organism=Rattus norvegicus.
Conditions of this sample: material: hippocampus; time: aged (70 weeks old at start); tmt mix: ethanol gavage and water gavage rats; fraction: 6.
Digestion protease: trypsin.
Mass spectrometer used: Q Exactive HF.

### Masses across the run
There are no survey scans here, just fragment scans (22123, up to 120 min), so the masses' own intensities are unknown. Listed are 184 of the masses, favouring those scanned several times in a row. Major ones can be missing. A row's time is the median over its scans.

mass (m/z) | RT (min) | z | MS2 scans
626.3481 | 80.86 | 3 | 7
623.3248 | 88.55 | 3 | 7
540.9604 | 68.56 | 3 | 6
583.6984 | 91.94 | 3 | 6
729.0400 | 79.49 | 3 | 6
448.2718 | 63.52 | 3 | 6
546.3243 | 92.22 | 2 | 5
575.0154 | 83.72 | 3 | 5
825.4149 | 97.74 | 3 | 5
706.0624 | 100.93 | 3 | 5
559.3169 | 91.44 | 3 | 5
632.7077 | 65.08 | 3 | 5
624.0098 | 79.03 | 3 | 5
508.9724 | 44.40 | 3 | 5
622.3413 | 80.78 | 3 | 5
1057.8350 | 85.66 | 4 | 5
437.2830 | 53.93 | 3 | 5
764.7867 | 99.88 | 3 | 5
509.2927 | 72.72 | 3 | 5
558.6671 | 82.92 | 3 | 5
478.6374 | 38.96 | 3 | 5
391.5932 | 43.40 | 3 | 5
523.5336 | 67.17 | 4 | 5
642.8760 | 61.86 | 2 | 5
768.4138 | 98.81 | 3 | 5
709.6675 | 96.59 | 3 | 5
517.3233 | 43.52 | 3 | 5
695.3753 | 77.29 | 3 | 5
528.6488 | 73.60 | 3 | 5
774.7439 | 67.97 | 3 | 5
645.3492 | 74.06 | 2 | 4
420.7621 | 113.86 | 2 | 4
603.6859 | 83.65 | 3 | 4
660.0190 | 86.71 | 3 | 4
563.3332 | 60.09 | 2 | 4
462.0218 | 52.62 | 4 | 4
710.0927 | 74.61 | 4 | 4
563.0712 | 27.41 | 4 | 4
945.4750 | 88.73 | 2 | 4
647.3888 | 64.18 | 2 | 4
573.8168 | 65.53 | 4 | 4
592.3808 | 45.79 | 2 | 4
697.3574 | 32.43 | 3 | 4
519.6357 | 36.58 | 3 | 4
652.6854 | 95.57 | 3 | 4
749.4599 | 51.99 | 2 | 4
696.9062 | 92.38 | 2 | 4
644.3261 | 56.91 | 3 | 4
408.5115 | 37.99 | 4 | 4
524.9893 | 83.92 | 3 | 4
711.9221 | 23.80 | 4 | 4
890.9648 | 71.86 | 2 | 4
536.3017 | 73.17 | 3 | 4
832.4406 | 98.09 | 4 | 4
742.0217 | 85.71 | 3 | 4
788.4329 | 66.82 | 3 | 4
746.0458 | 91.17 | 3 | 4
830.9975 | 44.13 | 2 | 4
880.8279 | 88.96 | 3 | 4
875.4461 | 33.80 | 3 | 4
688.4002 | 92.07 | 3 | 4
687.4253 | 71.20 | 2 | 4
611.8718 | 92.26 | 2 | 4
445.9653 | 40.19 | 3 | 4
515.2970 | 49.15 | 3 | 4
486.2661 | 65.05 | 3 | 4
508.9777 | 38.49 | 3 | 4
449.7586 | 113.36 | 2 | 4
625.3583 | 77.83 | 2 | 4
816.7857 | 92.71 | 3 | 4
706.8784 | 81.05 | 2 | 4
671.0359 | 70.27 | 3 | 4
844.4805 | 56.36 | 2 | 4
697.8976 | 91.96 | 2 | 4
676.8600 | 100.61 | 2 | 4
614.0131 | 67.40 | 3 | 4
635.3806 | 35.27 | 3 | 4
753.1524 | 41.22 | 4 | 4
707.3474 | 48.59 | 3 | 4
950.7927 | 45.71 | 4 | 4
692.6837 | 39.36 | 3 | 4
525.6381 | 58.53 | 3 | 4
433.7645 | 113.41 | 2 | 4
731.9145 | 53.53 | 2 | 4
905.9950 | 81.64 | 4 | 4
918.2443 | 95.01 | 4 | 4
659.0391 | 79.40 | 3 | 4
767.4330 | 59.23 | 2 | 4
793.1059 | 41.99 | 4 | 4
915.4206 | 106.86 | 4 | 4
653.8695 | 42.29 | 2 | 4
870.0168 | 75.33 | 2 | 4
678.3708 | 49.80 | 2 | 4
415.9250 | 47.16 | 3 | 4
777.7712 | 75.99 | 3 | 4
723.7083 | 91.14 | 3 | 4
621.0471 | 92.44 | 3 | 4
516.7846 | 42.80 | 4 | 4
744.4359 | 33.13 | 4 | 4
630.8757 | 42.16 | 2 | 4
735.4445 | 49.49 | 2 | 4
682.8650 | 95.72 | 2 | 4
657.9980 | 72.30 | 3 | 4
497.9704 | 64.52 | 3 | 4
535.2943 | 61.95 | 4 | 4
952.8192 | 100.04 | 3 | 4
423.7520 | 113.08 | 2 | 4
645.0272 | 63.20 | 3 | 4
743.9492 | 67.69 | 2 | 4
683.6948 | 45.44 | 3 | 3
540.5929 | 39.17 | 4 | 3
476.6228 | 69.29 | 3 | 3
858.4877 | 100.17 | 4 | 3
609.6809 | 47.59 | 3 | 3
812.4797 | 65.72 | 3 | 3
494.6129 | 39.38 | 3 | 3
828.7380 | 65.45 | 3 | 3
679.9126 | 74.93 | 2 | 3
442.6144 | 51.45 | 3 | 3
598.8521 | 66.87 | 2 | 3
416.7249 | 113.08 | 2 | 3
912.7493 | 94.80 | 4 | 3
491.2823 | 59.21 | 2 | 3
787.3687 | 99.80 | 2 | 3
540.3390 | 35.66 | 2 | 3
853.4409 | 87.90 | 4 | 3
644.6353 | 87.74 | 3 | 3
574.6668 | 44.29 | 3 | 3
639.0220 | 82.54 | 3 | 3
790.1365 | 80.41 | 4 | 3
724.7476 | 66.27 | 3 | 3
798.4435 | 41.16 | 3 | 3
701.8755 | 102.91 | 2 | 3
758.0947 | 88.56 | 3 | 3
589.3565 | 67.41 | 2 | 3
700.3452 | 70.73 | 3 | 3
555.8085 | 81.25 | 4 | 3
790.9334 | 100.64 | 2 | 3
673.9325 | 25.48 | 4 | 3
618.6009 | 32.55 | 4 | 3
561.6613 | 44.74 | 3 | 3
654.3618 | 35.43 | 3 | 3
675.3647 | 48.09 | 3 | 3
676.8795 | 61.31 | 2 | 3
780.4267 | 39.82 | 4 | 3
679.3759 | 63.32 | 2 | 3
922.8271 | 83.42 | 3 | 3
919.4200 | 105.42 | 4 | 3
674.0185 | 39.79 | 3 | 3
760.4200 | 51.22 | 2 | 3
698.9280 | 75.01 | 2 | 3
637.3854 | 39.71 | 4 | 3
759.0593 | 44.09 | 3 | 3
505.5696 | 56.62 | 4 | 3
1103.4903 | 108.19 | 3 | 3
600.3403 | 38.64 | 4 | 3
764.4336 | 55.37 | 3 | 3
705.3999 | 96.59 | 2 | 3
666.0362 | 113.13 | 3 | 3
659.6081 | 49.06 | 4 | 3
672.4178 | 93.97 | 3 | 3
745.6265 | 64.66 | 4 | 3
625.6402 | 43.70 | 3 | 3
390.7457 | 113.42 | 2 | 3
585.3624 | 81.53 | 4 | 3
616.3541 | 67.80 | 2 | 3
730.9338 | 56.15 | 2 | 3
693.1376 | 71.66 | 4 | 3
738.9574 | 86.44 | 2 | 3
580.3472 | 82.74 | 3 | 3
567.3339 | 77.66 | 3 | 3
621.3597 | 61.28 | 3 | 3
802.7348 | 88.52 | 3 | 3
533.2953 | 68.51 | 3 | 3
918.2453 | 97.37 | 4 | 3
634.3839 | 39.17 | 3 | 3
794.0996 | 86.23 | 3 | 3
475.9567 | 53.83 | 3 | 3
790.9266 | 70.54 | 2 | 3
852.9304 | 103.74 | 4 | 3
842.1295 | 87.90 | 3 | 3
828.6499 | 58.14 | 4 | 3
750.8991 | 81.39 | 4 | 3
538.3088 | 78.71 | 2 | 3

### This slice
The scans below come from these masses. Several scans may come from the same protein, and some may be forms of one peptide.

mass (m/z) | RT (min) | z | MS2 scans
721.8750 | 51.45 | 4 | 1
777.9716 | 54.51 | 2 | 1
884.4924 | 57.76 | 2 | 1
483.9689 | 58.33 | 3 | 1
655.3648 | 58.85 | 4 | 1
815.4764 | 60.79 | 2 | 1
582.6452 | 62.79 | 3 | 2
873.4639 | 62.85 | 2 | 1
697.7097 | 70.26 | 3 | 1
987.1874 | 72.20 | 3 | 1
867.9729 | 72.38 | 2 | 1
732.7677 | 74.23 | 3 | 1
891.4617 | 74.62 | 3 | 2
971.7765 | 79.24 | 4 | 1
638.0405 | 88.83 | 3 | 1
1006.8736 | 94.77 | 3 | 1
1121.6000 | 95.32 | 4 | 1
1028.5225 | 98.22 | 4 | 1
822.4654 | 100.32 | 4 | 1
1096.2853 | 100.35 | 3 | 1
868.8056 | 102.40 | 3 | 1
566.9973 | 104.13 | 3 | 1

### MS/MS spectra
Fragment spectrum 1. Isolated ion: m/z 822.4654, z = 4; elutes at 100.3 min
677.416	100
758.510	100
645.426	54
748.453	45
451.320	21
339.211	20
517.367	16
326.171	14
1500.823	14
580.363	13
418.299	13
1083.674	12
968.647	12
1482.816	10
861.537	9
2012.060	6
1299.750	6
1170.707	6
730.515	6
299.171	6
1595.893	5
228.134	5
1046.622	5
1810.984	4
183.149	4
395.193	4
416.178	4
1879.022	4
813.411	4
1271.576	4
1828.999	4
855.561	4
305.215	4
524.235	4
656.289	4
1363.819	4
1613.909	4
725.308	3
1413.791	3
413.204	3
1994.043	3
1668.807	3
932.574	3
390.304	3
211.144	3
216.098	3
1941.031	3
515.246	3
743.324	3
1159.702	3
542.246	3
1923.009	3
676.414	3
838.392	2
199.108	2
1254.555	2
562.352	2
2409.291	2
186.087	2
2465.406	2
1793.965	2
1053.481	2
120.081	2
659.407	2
What each peak is: 451.32 (y1), 580.36 (y2), 677.42 (y3), 339.21 (y3++), 748.45 (y4), 861.54 (y5), 932.57 (y6), 1046.62 (y7), 1159.70 (y8), 418.30 (b1), 517.37 (b2), 645.43 (b3), 758.51 (b4), 855.56 (b5), 968.65 (b6), 1083.67 (b7), 1170.71 (b8), 1299.75 (b9), 1413.79 (b10), 1500.82 (b11), 1613.91 (b12), 1829.00 (b14), 562.35 (y2-H2O), 659.41 (y3-H2O), 1482.82 (b11-H2O), 1595.89 (b12-H2O), 1810.98 (b14-H2O), 1941.03 (b15-NH3), 2012.06 (b16-NH3), 2409.29 (b20-NH3), 390.30 (a1), 730.52 (a4), 183.15 (int. LP-CO), 186.09 (int. NA), 211.14 (int. LP), 216.10 (int. NT), 228.13 (int. VQ), 299.17 (int. INA), 326.17 (int. PLD), 413.20 (int. PLDS), 416.18 (int. NTEA), 542.25 (int. PLDSE), 656.29 (int. PLDSEN), 305.22 (tag ion)
Top candidate: (+304.21)-IVQLPLDSENSINTEAVINAIAPEK(+304.21)
ID confidence: 0.99
From: C-1-tetrahydrofolate synthase, cytoplasmic (Mthfd1, P27653)

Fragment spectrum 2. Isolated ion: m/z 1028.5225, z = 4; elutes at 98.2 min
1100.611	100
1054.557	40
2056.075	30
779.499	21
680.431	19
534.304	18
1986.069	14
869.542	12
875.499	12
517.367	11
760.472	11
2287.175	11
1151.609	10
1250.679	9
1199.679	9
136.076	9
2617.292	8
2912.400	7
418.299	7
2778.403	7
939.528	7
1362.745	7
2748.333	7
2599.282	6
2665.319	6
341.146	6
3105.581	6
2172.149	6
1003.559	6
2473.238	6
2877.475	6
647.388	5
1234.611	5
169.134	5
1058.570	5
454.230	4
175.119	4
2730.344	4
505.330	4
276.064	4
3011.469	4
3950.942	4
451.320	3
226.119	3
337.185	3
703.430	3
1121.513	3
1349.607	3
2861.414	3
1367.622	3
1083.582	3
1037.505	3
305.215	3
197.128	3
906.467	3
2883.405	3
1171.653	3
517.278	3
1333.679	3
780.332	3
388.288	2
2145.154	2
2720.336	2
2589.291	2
What each peak is: 175.12 (y1), 534.30 (y4), 647.39 (y5), 760.47 (y6), 875.50 (y7), 1003.56 (y8), 1100.61 (y9), 1199.68 (y10), 1362.75 (y11), 418.30 (b1), 517.37 (b2), 680.43 (b3), 779.50 (b4), 939.53 (b5), 1054.56 (b6), 1151.61 (b7), 1250.68 (b8), 1986.07 (b12), 2172.15 (b13), 2287.18 (b14), 2473.24 (b16), 2617.29 (b18), 2748.33 (b19), 517.28 (y4-NH3), 1083.58 (y9-NH3), 2599.28 (b18-H2O), 2730.34 (b19-H2O), 2589.29 (a18), 2720.34 (a19), 169.13 (int. PV-CO), 197.13 (int. PV), 226.12 (int. PQ), 276.06 (int. C(+57.02)D), 341.15 (int. PQD), 454.23 (int. PQDL), 136.08 (immonium Y), 305.22 (tag ion)
Top candidate: (+304.21)-LVYVC(+57.02)DPVMGDK(+304.21)WN(+0.98)GEGSMYVPQDLLPVYR as its M+1 isotope
ID confidence: 0.90
From: Pyridoxal kinase (Pdxk, O35331)

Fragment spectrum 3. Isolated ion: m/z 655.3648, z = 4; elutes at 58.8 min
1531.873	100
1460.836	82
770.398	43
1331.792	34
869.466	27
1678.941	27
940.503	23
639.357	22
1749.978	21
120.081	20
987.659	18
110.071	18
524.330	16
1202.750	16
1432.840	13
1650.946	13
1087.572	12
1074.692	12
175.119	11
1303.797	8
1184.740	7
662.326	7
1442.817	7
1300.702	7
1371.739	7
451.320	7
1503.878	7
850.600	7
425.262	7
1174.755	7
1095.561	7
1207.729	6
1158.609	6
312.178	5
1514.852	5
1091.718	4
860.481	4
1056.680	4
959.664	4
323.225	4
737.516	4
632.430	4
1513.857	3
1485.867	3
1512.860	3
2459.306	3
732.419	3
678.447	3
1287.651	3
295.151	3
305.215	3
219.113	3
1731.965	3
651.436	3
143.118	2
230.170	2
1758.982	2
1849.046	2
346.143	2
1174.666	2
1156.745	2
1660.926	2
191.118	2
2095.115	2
What each peak is: 175.12 (y1), 312.18 (y2), 425.26 (y3), 524.33 (y4), 639.36 (y5), 770.40 (y6), 869.47 (y7), 940.50 (y8), 1087.57 (y9), 1158.61 (y10), 1287.65 (y11), 737.52 (b1), 850.60 (b2), 987.66 (b3), 1074.69 (b4), 1202.75 (b5), 1331.79 (b6), 1460.84 (b7), 1531.87 (b8), 1678.94 (b9), 1749.98 (b10), 1849.05 (b11), 2095.12 (b13), 295.15 (y2-NH3), 1056.68 (b4-H2O), 1184.74 (b5-H2O), 1442.82 (b7-H2O), 1513.86 (b8-H2O), 1514.85 (b8-NH3), 1660.93 (b9-H2O), 1731.97 (b10-H2O), 959.66 (a3), 1174.76 (a5), 1303.80 (a6), 1432.84 (a7), 1503.88 (a8), 1650.95 (a9), 191.12 (int. AF-CO), 219.11 (int. AF), 346.14 (int. VMD), 110.07 (immonium H), 120.08 (immonium F), 305.22 (tag ion)
Top candidate: (+304.21)-K(+304.21)IHSQEEAFAVMDVLHR
ID confidence: 0.99
From: Pyridoxal kinase (Pdxk, O35331)

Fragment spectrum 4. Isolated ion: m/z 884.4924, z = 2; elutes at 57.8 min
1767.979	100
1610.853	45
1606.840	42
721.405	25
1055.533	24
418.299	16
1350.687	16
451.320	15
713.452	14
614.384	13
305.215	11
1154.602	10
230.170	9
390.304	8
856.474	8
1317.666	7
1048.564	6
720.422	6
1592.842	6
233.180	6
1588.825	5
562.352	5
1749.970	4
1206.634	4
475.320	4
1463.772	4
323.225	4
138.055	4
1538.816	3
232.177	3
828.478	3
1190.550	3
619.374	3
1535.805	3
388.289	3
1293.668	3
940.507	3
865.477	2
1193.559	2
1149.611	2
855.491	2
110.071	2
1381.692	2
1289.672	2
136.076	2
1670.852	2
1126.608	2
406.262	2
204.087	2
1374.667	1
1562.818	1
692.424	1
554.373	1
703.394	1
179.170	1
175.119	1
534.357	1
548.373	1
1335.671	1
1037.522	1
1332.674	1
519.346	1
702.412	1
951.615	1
What each peak is: 451.32 (y1), 614.38 (y2), 713.45 (y3), 828.48 (y4), 1048.56 (y6), 1149.61 (y7), 1206.63 (y8), 1293.67 (y9), 1350.69 (y10), 418.30 (b1), 475.32 (b2), 562.35 (b3), 619.37 (b4), 720.42 (b5), 940.51 (b7), 1055.53 (b8), 1154.60 (b9), 1317.67 (b10), 1332.67 (y10-H2O), 702.41 (b5-H2O), 865.48 (b6-H2O), 1037.52 (b8-H2O), 390.30 (a1), 534.36 (a3), 692.42 (a5), 1126.61 (a9), 1289.67 (a10), 1767.98 (p), 136.08 (immonium Y), 305.22 (tag ion)
Top candidate: (+304.21)-IGSGTYGDVYK(+304.21)
ID confidence: 0.99
From: Mitogen-activated protein kinase kinase kinase kinase 3 (Map4k3, Q924I2)

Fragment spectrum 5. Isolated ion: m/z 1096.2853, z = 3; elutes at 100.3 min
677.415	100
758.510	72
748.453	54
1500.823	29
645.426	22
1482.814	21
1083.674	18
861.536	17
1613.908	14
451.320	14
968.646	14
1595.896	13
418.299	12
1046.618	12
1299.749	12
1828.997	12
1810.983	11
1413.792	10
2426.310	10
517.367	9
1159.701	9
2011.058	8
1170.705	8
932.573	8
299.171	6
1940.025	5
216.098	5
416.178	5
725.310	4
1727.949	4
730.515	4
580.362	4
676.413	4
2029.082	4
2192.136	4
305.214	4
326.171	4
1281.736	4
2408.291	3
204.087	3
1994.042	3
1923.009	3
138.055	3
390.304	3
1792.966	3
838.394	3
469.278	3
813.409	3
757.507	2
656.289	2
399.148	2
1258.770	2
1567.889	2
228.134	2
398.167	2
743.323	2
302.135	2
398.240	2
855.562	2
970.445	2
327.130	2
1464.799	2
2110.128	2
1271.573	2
Same neutral mass as scan 1, in a different charge state and at about the same time. Shared peaks include scan 1's y1, y2, y3, y4, y5, y6, y7 and y8.
What each peak is: 451.32 (y1), 580.36 (y2), 677.42 (y3), 748.45 (y4), 861.54 (y5), 932.57 (y6), 1046.62 (y7), 1159.70 (y8), 1258.77 (y9), 418.30 (b1), 517.37 (b2), 645.43 (b3), 758.51 (b4), 855.56 (b5), 968.65 (b6), 1083.67 (b7), 1170.71 (b8), 1299.75 (b9), 1413.79 (b10), 1500.82 (b11), 1613.91 (b12), 1727.95 (b13), 1829.00 (b14), 2029.08 (b16), 2426.31 (b20), 1281.74 (b9-H2O), 1482.81 (b11-H2O), 1595.90 (b12-H2O), 1810.98 (b14-H2O), 1940.03 (b15-H2O), 2011.06 (b16-H2O), 2110.13 (b17-H2O), 2408.29 (b20-H2O), 390.30 (a1), 730.52 (a4), 216.10 (int. NT), 228.13 (int. VQ), 299.17 (int. INA), 302.14 (int. TEA), 326.17 (int. PLD), 398.24 (int. AVIN), 416.18 (int. NTEA), 656.29 (int. PLDSEN), 305.21 (tag ion)
Top candidate: (+304.21)-IVQLPLDSENSINTEAVINAIAPEK(+304.21)
ID confidence: 0.99
From: C-1-tetrahydrofolate synthase, cytoplasmic (Mthfd1, P27653)

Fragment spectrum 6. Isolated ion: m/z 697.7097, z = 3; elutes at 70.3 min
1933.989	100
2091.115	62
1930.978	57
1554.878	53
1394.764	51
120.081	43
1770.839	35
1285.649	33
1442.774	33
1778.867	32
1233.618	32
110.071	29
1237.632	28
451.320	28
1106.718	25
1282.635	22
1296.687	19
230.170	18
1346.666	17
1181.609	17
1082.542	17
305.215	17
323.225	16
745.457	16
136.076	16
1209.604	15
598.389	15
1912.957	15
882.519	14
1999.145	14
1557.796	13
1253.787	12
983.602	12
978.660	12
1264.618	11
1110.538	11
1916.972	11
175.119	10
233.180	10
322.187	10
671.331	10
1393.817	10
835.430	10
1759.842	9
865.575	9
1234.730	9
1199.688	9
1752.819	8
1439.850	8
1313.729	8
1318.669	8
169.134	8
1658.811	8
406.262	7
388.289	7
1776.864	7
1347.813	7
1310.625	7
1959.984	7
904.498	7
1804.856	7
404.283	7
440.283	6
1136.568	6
What each peak is: none made
Top candidate: unidentified

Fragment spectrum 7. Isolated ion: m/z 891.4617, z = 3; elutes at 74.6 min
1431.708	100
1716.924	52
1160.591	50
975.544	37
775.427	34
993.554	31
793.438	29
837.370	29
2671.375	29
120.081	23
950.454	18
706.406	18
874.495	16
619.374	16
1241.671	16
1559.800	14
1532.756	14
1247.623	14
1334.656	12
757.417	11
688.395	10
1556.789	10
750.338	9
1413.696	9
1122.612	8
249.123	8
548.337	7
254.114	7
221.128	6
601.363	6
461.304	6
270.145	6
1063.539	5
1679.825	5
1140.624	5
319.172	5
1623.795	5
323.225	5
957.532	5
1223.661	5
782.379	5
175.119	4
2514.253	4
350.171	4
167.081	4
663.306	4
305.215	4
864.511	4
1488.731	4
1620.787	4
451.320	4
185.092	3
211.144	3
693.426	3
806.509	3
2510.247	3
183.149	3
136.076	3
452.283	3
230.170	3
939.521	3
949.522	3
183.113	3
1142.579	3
What each peak is: 175.12 (y1), 319.17 (y3), 663.31 (y6), 750.34 (y7), 837.37 (y8), 950.45 (y9), 1063.54 (y10), 1160.59 (y11), 1247.62 (y12), 1334.66 (y13), 1431.71 (y14), 1532.76 (y15), 1679.83 (y16), 461.30 (b2), 548.34 (b3), 619.37 (b4), 706.41 (b5), 793.44 (b6), 993.55 (b8), 1140.62 (b9), 1241.67 (b10), 1142.58 (y11-H2O), 1413.70 (y14-H2O), 601.36 (b4-H2O), 688.40 (b5-H2O), 775.43 (b6-H2O), 874.50 (b7-H2O), 975.54 (b8-H2O), 1122.61 (b9-H2O), 1223.66 (b10-H2O), 167.08 (int. PS-H2O), 183.15 (int. PL-CO), 185.09 (int. PS), 211.14 (int. PL), 221.13 (int. TF-CO), 249.12 (int. TF), 350.17 (int. TFT), 120.08 (immonium F), 305.22 (tag ion)
Top candidate: (+304.21)-GVSASSVTFTPSSPLLSSSQEGSR
ID confidence: 0.99
From: ARF GTPase-activating protein GIT1 (Git1, Q9Z272)

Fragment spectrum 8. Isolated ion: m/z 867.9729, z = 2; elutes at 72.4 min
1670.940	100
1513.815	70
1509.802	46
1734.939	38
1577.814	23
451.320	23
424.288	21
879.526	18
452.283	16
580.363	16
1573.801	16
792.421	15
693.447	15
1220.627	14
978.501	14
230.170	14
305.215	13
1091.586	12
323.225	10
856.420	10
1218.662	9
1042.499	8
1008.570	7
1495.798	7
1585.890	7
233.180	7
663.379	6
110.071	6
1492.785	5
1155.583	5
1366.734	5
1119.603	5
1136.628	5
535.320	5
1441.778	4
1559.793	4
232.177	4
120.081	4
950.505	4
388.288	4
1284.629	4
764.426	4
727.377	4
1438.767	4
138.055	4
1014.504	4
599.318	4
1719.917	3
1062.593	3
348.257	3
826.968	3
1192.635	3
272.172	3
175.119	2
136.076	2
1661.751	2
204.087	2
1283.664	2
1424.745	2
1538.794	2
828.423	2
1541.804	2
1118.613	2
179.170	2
What each peak is: 451.32 (y1), 580.36 (y2), 693.45 (y3), 879.53 (y4), 1008.57 (y5), 1136.63 (y6), 1283.66 (y7), 452.28 (b1), 599.32 (b2), 727.38 (b3), 856.42 (b4), 1042.50 (b5), 1155.58 (b6), 1284.63 (b7), 1118.61 (y6-H2O), 1119.60 (y6-NH3), 535.32 (b2-CH4SO), 663.38 (b3-CH4SO), 792.42 (b4-CH4SO), 978.50 (b5-CH4SO), 1091.59 (b6-CH4SO), 1220.63 (b7-CH4SO), 424.29 (a1), 828.42 (a4), 1014.50 (a5), 1734.94 (p), 120.08 (immonium F), 305.22 (tag ion)
Top candidate: (+304.21)-FM(+15.99)QEWLEK(+304.21)
ID confidence: 0.99
From: acylphosphatase (Acyp1, A0A0G2K899)

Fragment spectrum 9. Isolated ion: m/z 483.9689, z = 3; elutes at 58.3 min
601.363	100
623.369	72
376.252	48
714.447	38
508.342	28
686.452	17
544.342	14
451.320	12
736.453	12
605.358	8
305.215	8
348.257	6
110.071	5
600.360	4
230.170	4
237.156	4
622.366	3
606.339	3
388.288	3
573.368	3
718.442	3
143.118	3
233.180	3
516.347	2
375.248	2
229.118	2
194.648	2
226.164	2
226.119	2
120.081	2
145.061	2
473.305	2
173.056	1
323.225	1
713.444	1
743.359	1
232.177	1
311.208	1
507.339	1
What each peak is: 451.32 (y1), 226.16 (y1++), 508.34 (y2), 623.37 (y3), 736.45 (y4), 376.25 (b1), 473.31 (b2), 544.34 (b3), 601.36 (b4), 714.45 (b5), 605.36 (y3-H2O), 606.34 (y3-NH3), 718.44 (y4-H2O), 348.26 (a1), 516.35 (a3), 573.37 (a4), 686.45 (a5), 145.06 (int. N(+0.98)G-CO), 173.06 (int. N(+0.98)G), 226.12 (int. PAG), 229.12 (int. LN(+0.98)), 305.22 (tag ion)
Top candidate: (+304.21)-APAGILN(+0.98)GK(+304.21)
ID confidence: 0.99
From: C-1-tetrahydrofolate synthase, cytoplasmic (Mthfd1, P27653)

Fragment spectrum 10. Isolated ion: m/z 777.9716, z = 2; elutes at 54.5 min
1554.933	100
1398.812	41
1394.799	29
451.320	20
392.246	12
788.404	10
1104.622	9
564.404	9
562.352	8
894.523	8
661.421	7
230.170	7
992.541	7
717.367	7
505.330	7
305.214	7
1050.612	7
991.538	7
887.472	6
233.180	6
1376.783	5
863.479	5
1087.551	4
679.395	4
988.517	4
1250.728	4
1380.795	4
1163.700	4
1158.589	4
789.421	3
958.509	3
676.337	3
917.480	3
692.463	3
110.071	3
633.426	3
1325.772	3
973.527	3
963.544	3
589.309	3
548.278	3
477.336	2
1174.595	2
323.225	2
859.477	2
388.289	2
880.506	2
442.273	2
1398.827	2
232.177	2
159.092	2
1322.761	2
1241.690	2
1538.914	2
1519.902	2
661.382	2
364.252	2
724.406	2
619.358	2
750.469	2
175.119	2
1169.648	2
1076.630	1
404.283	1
What each peak is: 451.32 (y1), 564.40 (y2), 692.46 (y3), 894.52 (y5), 1050.61 (y7), 1163.70 (y8), 392.25 (b1), 505.33 (b2), 562.35 (b3), 661.42 (b4), 863.48 (b6), 991.54 (b7), 1104.62 (b8), 973.53 (b7-H2O), 364.25 (a1), 477.34 (a2), 633.43 (a4), 963.54 (a7), 1076.63 (a8), 1554.93 (p), 305.21 (tag ion), 992.54 (b7 13C)
Top candidate: (+304.21)-SLGVDSQIK(+304.21)
ID confidence: 0.99
From: Phospholipase A-2-activating protein (Plaa, P54319)

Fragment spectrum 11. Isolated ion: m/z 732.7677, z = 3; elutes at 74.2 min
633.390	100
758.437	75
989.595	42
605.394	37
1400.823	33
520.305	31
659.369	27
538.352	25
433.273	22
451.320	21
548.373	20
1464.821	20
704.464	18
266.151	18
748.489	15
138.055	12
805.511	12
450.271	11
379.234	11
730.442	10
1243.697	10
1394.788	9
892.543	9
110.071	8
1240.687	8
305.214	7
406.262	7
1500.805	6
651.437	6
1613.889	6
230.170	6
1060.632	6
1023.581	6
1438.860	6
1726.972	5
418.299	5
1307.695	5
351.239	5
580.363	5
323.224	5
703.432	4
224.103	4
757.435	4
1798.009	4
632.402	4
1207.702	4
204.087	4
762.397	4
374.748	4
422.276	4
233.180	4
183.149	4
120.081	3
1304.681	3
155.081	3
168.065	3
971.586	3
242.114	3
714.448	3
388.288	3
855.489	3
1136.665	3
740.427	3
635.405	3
What each peak is: 451.32 (y1), 538.35 (y2), 651.44 (y3), 748.49 (y4), 374.75 (y4++), 805.51 (y5), 892.54 (y6), 989.60 (y7), 1060.63 (y8), 1438.86 (y12), 433.27 (b1), 659.37 (b3), 758.44 (b4), 855.49 (b5), 1023.58 (b7), 1136.67 (b8), 1207.70 (b9), 971.59 (y7-H2O), 740.43 (b4-H2O), 730.44 (a4), 224.10 (int. PSG-H2O), 242.11 (int. PSG), 266.15 (int. PPA), 379.23 (int. PPAL), 450.27 (int. PPALA), 305.21 (tag ion)
Top candidate: (+304.21)-QPEVPPALAPSGPLSK(+304.21)
ID confidence: 0.99
From: Putative monooxygenase p33MONOX (P33monox, Q5U2R6)

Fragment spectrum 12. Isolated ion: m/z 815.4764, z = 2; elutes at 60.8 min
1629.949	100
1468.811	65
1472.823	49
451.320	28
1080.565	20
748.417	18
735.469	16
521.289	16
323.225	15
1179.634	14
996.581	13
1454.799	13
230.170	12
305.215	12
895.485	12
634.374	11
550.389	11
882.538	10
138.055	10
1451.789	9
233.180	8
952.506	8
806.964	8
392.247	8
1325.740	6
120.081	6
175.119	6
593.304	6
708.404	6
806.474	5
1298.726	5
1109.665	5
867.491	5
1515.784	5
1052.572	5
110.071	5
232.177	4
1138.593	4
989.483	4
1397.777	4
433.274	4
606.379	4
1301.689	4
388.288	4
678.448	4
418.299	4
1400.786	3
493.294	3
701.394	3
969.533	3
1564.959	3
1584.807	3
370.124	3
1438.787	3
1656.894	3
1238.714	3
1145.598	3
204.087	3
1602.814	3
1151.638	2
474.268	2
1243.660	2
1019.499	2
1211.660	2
What each peak is: 451.32 (y1), 550.39 (y2), 678.45 (y3), 735.47 (y4), 882.54 (y5), 996.58 (y6), 1109.67 (y7), 1238.71 (y8), 392.25 (b1), 521.29 (b2), 634.37 (b3), 748.42 (b4), 895.49 (b5), 952.51 (b6), 1080.57 (b7), 1179.63 (b8), 493.29 (a2), 606.38 (a3), 867.49 (a5), 1052.57 (a7), 1151.64 (a8), 806.47 (p-H2O++), 806.96 (p-NH3++), 1629.95 (p), 120.08 (immonium F), 305.22 (tag ion)
Top candidate: (+304.21)-SEINFGQVK(+304.21)
ID confidence: 0.99
From: Mitogen-activated protein kinase kinase kinase kinase 3 (Map4k3, Q924I2)

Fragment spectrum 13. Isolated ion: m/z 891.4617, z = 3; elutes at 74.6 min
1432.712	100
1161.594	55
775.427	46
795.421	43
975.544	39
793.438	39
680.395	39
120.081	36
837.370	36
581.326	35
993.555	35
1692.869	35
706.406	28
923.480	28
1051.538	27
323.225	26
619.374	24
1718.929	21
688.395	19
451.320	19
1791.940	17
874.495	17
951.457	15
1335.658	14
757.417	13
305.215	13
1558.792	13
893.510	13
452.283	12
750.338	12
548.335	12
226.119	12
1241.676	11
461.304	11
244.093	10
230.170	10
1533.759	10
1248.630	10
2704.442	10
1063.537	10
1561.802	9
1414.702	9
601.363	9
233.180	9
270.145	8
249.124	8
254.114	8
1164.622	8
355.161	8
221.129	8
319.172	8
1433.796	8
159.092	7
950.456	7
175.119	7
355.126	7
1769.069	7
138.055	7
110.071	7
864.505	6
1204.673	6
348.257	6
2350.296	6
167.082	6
Same precursor as scan 7 and at about the same time. Recurring here: that scan's b8, b10, y1, y3, y7, y8, y9 and y10.
What each peak is: 175.12 (y1), 319.17 (y3), 750.34 (y7), 837.37 (y8), 950.46 (y9), 1063.54 (y10), 461.30 (b2), 548.34 (b3), 619.37 (b4), 706.41 (b5), 793.44 (b6), 993.56 (b8), 1241.68 (b10), 601.36 (b4-H2O), 688.40 (b5-H2O), 775.43 (b6-H2O), 874.50 (b7-H2O), 975.54 (b8-H2O), 120.08 (immonium F), 305.22 (tag ion)
Top candidate: (+304.21)-GVSASSVTFTPSSPLLSSSQEGSR
ID confidence: 0.99
From: ARF GTPase-activating protein GIT1 (Git1, Q9Z272)

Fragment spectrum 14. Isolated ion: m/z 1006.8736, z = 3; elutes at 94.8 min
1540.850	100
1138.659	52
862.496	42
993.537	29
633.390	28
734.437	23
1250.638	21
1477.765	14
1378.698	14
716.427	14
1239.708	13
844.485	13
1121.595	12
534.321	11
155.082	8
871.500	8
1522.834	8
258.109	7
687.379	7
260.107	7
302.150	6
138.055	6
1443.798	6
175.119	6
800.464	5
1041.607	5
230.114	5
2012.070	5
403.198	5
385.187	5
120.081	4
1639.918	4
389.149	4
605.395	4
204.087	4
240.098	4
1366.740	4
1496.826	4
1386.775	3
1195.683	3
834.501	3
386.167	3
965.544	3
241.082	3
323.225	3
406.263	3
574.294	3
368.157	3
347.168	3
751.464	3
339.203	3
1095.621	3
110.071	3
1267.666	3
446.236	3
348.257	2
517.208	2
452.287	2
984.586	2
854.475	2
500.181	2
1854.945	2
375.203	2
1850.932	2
What each peak is: 175.12 (y1), 347.17 (y3), 446.24 (y4), 574.29 (y5), 687.38 (y6), 800.46 (y7), 871.50 (y8), 984.59 (y9), 1041.61 (y10), 1138.66 (y11), 1239.71 (y12), 1386.78 (y13), 1443.80 (y14), 1540.85 (y15), 1639.92 (y16), 406.26 (b1), 534.32 (b2), 633.39 (b3), 734.44 (b4), 862.50 (b5), 993.54 (b6), 1121.60 (b7), 1250.64 (b8), 1378.70 (b9), 1477.77 (b10), 854.48 (y8-NH3), 1522.83 (y15-H2O), 716.43 (b4-H2O), 844.49 (b5-H2O), 605.40 (a3), 834.50 (a5), 965.54 (a6), 155.08 (int. PG), 230.11 (int. TQ), 240.10 (int. QE-H2O), 258.11 (int. QE), 260.11 (int. QM), 302.15 (int. PGF), 339.20 (int. PGLA), 368.16 (int. QEQ-H2O), 386.17 (int. QEQ), 389.15 (int. MQE), 403.20 (int. PGFT), 452.29 (int. PGLAI), 517.21 (int. QMQE), 120.08 (immonium F)
Top candidate: (+304.21)-TQVTQMQEQVPGFTPGLAILQVGDR as its M+1 isotope
ID confidence: 0.99
From: C-1-tetrahydrofolate synthase, cytoplasmic (Mthfd1, P27653)

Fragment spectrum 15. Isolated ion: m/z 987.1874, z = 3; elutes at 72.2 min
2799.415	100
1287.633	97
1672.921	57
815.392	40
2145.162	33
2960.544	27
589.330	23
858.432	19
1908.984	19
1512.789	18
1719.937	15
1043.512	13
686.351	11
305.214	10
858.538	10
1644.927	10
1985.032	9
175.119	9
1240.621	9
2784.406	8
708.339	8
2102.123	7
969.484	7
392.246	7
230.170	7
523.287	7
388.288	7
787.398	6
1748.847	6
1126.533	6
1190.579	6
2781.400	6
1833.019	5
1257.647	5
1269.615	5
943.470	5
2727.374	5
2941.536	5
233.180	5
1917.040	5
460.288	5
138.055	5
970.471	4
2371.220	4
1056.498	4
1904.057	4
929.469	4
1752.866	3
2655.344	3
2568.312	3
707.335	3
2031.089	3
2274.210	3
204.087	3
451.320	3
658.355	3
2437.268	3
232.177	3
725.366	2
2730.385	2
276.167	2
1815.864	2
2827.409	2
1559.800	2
What each peak is: 175.12 (y1), 276.17 (y2), 460.29 (y4), 589.33 (y5), 858.43 (y8), 929.47 (y9), 1043.51 (y11), 1190.58 (y12), 1287.63 (y13), 1719.94 (y14), 1833.02 (y15), 1904.06 (y16), 2145.16 (y19), 2274.21 (y20), 2437.27 (y21), 2568.31 (y22), 392.25 (b1), 523.29 (b2), 686.35 (b3), 815.39 (b4), 1056.50 (b7), 1240.62 (b9), 1672.92 (b10), 1917.04 (b12), 2031.09 (b14), 2102.12 (b15), 2371.22 (b18), 1269.62 (y13-H2O), 658.36 (a3), 787.40 (a4), 1644.93 (a10), 858.54 (int. PGSALK(+304.21)), 305.21 (tag ion)
Top candidate: (+304.21)-SMYEPGSALK(+304.21)PFGGAPGDELATR
ID confidence: 0.99
From: ARF GTPase-activating protein GIT1 (Git1, Q9Z272)

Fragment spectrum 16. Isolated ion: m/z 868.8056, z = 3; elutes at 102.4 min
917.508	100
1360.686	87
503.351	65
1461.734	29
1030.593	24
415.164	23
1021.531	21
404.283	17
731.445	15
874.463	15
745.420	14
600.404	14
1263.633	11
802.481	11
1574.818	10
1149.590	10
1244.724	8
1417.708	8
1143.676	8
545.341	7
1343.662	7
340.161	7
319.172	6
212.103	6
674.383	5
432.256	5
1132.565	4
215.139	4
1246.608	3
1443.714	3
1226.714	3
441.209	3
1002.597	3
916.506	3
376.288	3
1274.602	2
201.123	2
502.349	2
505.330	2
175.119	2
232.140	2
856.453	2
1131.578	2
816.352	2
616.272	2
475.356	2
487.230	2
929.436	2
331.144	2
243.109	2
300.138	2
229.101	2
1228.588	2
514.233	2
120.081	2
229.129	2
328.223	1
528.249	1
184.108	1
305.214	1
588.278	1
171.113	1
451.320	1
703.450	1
What each peak is: 175.12 (y1), 232.14 (y2), 319.17 (y3), 432.26 (y4), 545.34 (y5), 674.38 (y6), 745.42 (y7), 874.46 (y8), 1021.53 (y9), 1149.59 (y10), 1263.63 (y11), 1360.69 (y12), 1461.73 (y13), 1574.82 (y14), 404.28 (b1), 503.35 (b2), 600.40 (b3), 731.45 (b4), 802.48 (b5), 917.51 (b6), 1030.59 (b7), 1143.68 (b8), 1244.72 (b9), 856.45 (y8-H2O), 1131.58 (y10-H2O), 1132.57 (y10-NH3), 1246.61 (y11-NH3), 1343.66 (y12-NH3), 1443.71 (y13-H2O), 1226.71 (b9-H2O), 376.29 (a1), 475.36 (a2), 703.45 (a4), 1002.60 (a7), 184.11 (int. PN-CO), 201.12 (int. LS), 212.10 (int. PN), 215.14 (int. IT), 229.10 (int. PM), 243.11 (int. NQ), 300.14 (int. PMA), 328.22 (int. IIT), 340.16 (int. PNQ), 415.16 (int. PMAD), 441.21 (int. TPNQ), 487.23 (int. PNQF), 528.25 (int. PMADI), 616.27 (int. PNQFE), 120.08 (immonium F), 305.21 (tag ion)
Top candidate: (+304.21)-VVPMADIITPNQFEAELLSGR
ID confidence: 0.99
From: Pyridoxal kinase (Pdxk, O35331)

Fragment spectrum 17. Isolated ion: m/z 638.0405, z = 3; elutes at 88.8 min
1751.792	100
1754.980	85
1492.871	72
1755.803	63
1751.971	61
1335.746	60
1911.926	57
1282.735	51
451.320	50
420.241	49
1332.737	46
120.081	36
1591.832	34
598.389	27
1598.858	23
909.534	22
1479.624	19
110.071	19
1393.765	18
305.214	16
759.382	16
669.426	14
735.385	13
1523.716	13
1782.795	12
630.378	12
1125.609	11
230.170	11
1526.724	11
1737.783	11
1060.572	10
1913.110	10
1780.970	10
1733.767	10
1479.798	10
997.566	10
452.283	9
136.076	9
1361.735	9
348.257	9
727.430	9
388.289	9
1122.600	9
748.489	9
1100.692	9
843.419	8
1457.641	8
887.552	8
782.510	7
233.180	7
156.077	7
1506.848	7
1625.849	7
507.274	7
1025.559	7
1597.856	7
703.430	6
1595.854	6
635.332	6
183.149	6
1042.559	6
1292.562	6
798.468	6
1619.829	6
What each peak is: none made
Top candidate: no peptide assigned

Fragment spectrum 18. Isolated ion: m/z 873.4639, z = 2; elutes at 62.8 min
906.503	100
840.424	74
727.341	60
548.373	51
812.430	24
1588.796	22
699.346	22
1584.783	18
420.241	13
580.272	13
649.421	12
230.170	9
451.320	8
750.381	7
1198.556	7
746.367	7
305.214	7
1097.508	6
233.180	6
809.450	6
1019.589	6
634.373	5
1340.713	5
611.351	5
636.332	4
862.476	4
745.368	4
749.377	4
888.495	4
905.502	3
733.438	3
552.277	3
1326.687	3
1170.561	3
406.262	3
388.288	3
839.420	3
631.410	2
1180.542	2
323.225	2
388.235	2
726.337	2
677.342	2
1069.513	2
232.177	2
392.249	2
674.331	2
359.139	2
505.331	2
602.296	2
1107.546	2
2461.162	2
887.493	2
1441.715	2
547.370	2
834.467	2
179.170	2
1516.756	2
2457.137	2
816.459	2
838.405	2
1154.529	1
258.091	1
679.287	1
What each peak is: 451.32 (y1), 548.37 (y2), 649.42 (y3), 809.45 (y4), 906.50 (y5), 1019.59 (y6), 1326.69 (y8), 420.24 (b1), 580.27 (b2), 727.34 (b3), 840.42 (b4), 1097.51 (b6), 1198.56 (b7), 631.41 (y3-H2O), 888.50 (y5-H2O), 1180.54 (b7-H2O), 392.25 (a1), 552.28 (a2), 699.35 (a3), 812.43 (a4), 1069.51 (a6), 1170.56 (a7), 258.09 (int. PC(+57.02)), 359.14 (int. PC(+57.02)T), 305.21 (tag ion)
Top candidate: (+304.21)-DC(+57.02)FIPC(+57.02)TPK(+304.21)
ID confidence: 0.99
From: C-1-tetrahydrofolate synthase, cytoplasmic (Mthfd1, P27653)

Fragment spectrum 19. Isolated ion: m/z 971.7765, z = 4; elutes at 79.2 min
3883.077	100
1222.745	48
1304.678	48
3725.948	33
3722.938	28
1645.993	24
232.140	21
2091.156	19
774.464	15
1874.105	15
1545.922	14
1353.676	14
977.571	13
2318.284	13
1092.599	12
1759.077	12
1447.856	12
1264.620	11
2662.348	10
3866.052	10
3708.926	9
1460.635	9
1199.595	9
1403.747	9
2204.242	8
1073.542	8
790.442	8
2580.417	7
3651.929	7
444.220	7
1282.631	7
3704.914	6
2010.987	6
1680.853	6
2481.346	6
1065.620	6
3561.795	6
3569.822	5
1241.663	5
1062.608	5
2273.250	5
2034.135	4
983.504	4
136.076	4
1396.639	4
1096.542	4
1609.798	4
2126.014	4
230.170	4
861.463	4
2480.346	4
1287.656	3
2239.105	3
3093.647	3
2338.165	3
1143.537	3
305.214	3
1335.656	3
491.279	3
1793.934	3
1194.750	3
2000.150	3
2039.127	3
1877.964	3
What each peak is: 232.14 (y2), 444.22 (y4), 977.57 (y6), 1092.60 (y7), 1304.68 (y9), 1403.75 (y10), 1680.85 (y12), 1793.93 (y13), 2010.99 (y15), 2126.01 (y16), 2239.11 (y17), 2338.17 (y18), 2662.35 (y22), 491.28 (b2), 790.44 (b4), 1222.75 (b5), 1447.86 (b8), 1645.99 (b10), 1759.08 (b11), 1874.11 (b12), 2034.14 (b13), 2091.16 (b14), 2204.24 (b15), 2318.28 (b16), 2481.35 (b17), 2580.42 (b18), 1287.66 (y9-NH3), 1194.75 (a5), 861.46 (int. PDDTK(+304.21)), 136.08 (immonium Y), 305.21 (tag ion)
Top candidate: (+304.21)-GEWIK(+304.21)PGAVVIDC(+57.02)GINYVPDDTK(+304.21)PN(+0.98)GR
ID confidence: 0.98
From: C-1-tetrahydrofolate synthase, cytoplasmic (Mthfd1, P27653)

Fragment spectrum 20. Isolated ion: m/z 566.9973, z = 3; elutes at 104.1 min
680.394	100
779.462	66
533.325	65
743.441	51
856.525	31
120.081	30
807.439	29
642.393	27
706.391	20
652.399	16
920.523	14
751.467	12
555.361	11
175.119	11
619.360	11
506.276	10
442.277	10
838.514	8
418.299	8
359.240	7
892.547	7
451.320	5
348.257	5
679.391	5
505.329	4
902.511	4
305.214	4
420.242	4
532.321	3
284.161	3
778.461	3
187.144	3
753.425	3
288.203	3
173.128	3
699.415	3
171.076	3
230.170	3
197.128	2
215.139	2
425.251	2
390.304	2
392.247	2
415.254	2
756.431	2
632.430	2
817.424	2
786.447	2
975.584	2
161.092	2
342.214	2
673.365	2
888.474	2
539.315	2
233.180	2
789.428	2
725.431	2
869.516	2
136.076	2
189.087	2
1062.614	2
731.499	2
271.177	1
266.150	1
What each peak is: 175.12 (y1), 288.20 (y2), 359.24 (y3), 506.28 (y4), 619.36 (y5), 706.39 (y6), 807.44 (y7), 920.52 (y8), 418.30 (b1), 533.33 (b2), 680.39 (b3), 779.46 (b4), 892.55 (b5), 271.18 (y2-NH3), 342.21 (y3-NH3), 442.28 (y4-CH4SO), 555.36 (y5-CH4SO), 642.39 (y6-CH4SO), 743.44 (y7-CH4SO), 789.43 (y7-H2O), 856.53 (y8-CH4SO), 902.51 (y8-H2O), 975.58 (b6-H2O), 1062.61 (b7-H2O), 390.30 (a1), 505.33 (a2), 652.40 (a3), 751.47 (a4), 161.09 (int. TS-CO), 171.08 (int. TS-H2O), 187.14 (int. LT-CO), 189.09 (int. TS), 197.13 (int. LT-H2O), 215.14 (int. LT), 415.25 (int. LTSL), 120.08 (immonium F), 305.21 (tag ion)
Top candidate: (+304.21)-LDFVLTSLM(+15.99)ALR
ID confidence: 0.99
From: Regulator of microtubule dynamics protein 3 (Rmdn3, Q66H15)

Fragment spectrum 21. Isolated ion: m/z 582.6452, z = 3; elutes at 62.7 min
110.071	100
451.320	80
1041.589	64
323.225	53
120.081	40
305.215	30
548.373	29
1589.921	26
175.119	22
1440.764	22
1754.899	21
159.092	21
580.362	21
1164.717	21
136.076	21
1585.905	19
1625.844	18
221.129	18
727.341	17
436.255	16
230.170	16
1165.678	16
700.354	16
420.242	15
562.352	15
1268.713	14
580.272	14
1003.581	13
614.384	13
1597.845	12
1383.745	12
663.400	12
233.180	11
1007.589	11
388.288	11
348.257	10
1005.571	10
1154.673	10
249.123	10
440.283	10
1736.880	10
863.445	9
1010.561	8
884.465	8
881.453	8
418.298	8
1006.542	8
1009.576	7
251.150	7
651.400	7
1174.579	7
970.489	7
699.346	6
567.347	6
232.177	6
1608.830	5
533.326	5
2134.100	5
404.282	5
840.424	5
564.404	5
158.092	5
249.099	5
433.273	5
The same neutral mass as scan 18, at another charge and at about the same time. The peaks in common include scan 18's b1, b2, b3, b4, y1 and y2.
What each peak is: 451.32 (y1), 548.37 (y2), 420.24 (b1), 580.27 (b2), 727.34 (b3), 840.42 (b4), 699.35 (a3), 120.08 (immonium F), 305.22 (tag ion)
Top candidate: (+304.21)-DC(+57.02)FIPC(+57.02)TPK(+304.21)
ID confidence: 0.99
From: C-1-tetrahydrofolate synthase, cytoplasmic (Mthfd1, P27653)

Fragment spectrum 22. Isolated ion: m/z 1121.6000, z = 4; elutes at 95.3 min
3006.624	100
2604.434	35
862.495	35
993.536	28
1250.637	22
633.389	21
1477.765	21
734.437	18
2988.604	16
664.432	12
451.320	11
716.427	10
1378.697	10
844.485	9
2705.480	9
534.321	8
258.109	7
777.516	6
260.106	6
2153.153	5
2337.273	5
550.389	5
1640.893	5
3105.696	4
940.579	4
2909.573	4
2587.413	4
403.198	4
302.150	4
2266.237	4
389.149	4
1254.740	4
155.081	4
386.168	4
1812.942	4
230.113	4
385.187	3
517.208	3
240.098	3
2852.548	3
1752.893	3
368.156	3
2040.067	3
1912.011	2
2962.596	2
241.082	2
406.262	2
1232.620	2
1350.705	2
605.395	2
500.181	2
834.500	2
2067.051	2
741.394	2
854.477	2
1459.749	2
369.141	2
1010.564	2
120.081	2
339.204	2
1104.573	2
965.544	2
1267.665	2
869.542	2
What each peak is: 451.32 (y1), 550.39 (y2), 664.43 (y3), 777.52 (y4), 940.58 (y5), 1254.74 (y8), 1640.89 (y11), 1812.94 (y13), 1912.01 (y14), 2040.07 (y15), 2153.15 (y16), 2266.24 (y17), 2337.27 (y18), 2604.43 (y21), 2705.48 (y22), 2852.55 (y23), 2909.57 (y24), 3006.62 (y25), 3105.70 (y26), 406.26 (b1), 534.32 (b2), 633.39 (b3), 734.44 (b4), 862.50 (b5), 993.54 (b6), 1250.64 (b8), 1378.70 (b9), 1477.77 (b10), 2587.41 (y21-NH3), 2988.60 (y25-H2O), 716.43 (b4-H2O), 844.49 (b5-H2O), 1104.57 (b7-NH3), 1232.62 (b8-H2O), 1459.75 (b10-H2O), 605.40 (a3), 834.50 (a5), 965.54 (a6), 1350.71 (a9), 155.08 (int. PG), 230.11 (int. TQ), 240.10 (int. QE-H2O), 258.11 (int. QE), 260.11 (int. QM), 302.15 (int. PGF), 339.20 (int. PGLA), 368.16 (int. QEQ-H2O), 386.17 (int. QEQ), 389.15 (int. MQE), 403.20 (int. PGFT), 517.21 (int. QMQE), 120.08 (immonium F)
Top candidate: (+304.21)-TQVTQMQEQVPGFTPGLAILQVGDRDDSNLYINVK(+304.21)
ID confidence: 0.99
From: C-1-tetrahydrofolate synthase, cytoplasmic (Mthfd1, P27653)

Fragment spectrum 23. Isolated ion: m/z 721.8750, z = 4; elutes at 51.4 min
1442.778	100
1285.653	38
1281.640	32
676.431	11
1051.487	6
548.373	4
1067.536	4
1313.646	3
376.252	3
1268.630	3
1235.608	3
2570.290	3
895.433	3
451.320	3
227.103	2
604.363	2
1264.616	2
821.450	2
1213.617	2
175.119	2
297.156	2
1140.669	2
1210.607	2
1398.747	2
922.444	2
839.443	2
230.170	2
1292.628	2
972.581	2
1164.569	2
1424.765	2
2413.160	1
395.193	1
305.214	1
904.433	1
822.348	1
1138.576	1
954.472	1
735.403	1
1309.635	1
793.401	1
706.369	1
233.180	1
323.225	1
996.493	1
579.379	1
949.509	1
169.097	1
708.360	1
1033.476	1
What each peak is: 451.32 (y1), 579.38 (y2), 676.43 (y3), 972.58 (y6), 1140.67 (y8), 706.37 (b4), 793.40 (b5), 922.44 (b6), 1051.49 (b7), 1164.57 (b8), 1235.61 (b9), 1292.63 (b10), 904.43 (b6-H2O), 1033.48 (b7-H2O), 305.21 (tag ion)
Top candidate: (+304.21)-EQSGSEELAGPEPEPAPAQPQK(+304.21)
ID confidence: 0.90
From: Zinc finger protein 512 (Zfp512, A0A8I6A0X6)

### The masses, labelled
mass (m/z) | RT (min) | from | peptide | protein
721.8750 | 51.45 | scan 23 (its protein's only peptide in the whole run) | (+304.21)-EQSGSEELAGPEPEPAPAQPQK(+304.21) | Zfp512 (rests on one peptide)
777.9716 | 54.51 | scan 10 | (+304.21)-SLGVDSQIK(+304.21) | Plaa
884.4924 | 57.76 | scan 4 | (+304.21)-IGSGTYGDVYK(+304.21) | Map4k3
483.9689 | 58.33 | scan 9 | (+304.21)-APAGILN(+0.98)GK(+304.21) | Mthfd1
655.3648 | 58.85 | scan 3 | (+304.21)-K(+304.21)IHSQEEAFAVMDVLHR | Pdxk
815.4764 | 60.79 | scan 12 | (+304.21)-SEINFGQVK(+304.21) | Map4k3
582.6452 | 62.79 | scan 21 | (+304.21)-DC(+57.02)FIPC(+57.02)TPK(+304.21) | Mthfd1
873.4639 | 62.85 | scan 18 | (+304.21)-DC(+57.02)FIPC(+57.02)TPK(+304.21) | Mthfd1
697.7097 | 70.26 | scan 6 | unknown | -
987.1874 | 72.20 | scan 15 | (+304.21)-SMYEPGSALK(+304.21)PFGGAPGDELATR | Git1
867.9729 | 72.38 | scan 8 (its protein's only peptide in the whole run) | (+304.21)-FM(+15.99)QEWLEK(+304.21) | Acyp1 (rests on one peptide)
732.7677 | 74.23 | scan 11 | (+304.21)-QPEVPPALAPSGPLSK(+304.21) | P33monox
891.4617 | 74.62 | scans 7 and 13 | (+304.21)-GVSASSVTFTPSSPLLSSSQEGSR | Git1
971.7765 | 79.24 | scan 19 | (+304.21)-GEWIK(+304.21)PGAVVIDC(+57.02)GINYVPDDTK(+304.21)PN(+0.98)GR | Mthfd1
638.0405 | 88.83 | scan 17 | unknown | -
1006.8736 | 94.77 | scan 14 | (+304.21)-TQVTQMQEQVPGFTPGLAILQVGDR as its M+1 isotope | Mthfd1
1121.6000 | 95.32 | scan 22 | (+304.21)-TQVTQMQEQVPGFTPGLAILQVGDRDDSNLYINVK(+304.21) | Mthfd1
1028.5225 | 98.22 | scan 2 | (+304.21)-LVYVC(+57.02)DPVMGDK(+304.21)WN(+0.98)GEGSMYVPQDLLPVYR as its M+1 isotope | Pdxk
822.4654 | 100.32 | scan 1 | (+304.21)-IVQLPLDSENSINTEAVINAIAPEK(+304.21) | Mthfd1
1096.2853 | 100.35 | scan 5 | (+304.21)-IVQLPLDSENSINTEAVINAIAPEK(+304.21) | Mthfd1
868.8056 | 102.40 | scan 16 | (+304.21)-VVPMADIITPNQFEAELLSGR | Pdxk
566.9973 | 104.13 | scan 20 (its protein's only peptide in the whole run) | (+304.21)-LDFVLTSLM(+15.99)ALR | Rmdn3 (rests on one peptide)

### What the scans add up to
- Scans 1, 5, 9, 14, 18, 19, 21 and 22: 6 peptides of C-1-tetrahydrofolate synthase, cytoplasmic (Mthfd1, P27653). These scans cover residues 2-10, 22-56, 98-122, 142-150 and 224-250 of its 935 residues.
- Scans 2, 3 and 16: 3 peptides of Pyridoxal kinase (Pdxk, O35331). These scans cover residues 108-137 and 140-177 of its 312 residues.
- Scans 4 and 12: 2 peptides of Mitogen-activated protein kinase kinase kinase kinase 3 (Map4k3, Q924I2). These scans cover residues 22-32 and 329-337 of its 873 residues.
- Scans 7, 13 and 15: 2 peptides of ARF GTPase-activating protein GIT1 (Git1, Q9Z272). These scans cover residues 517-539 and 568-591 of its 770 residues.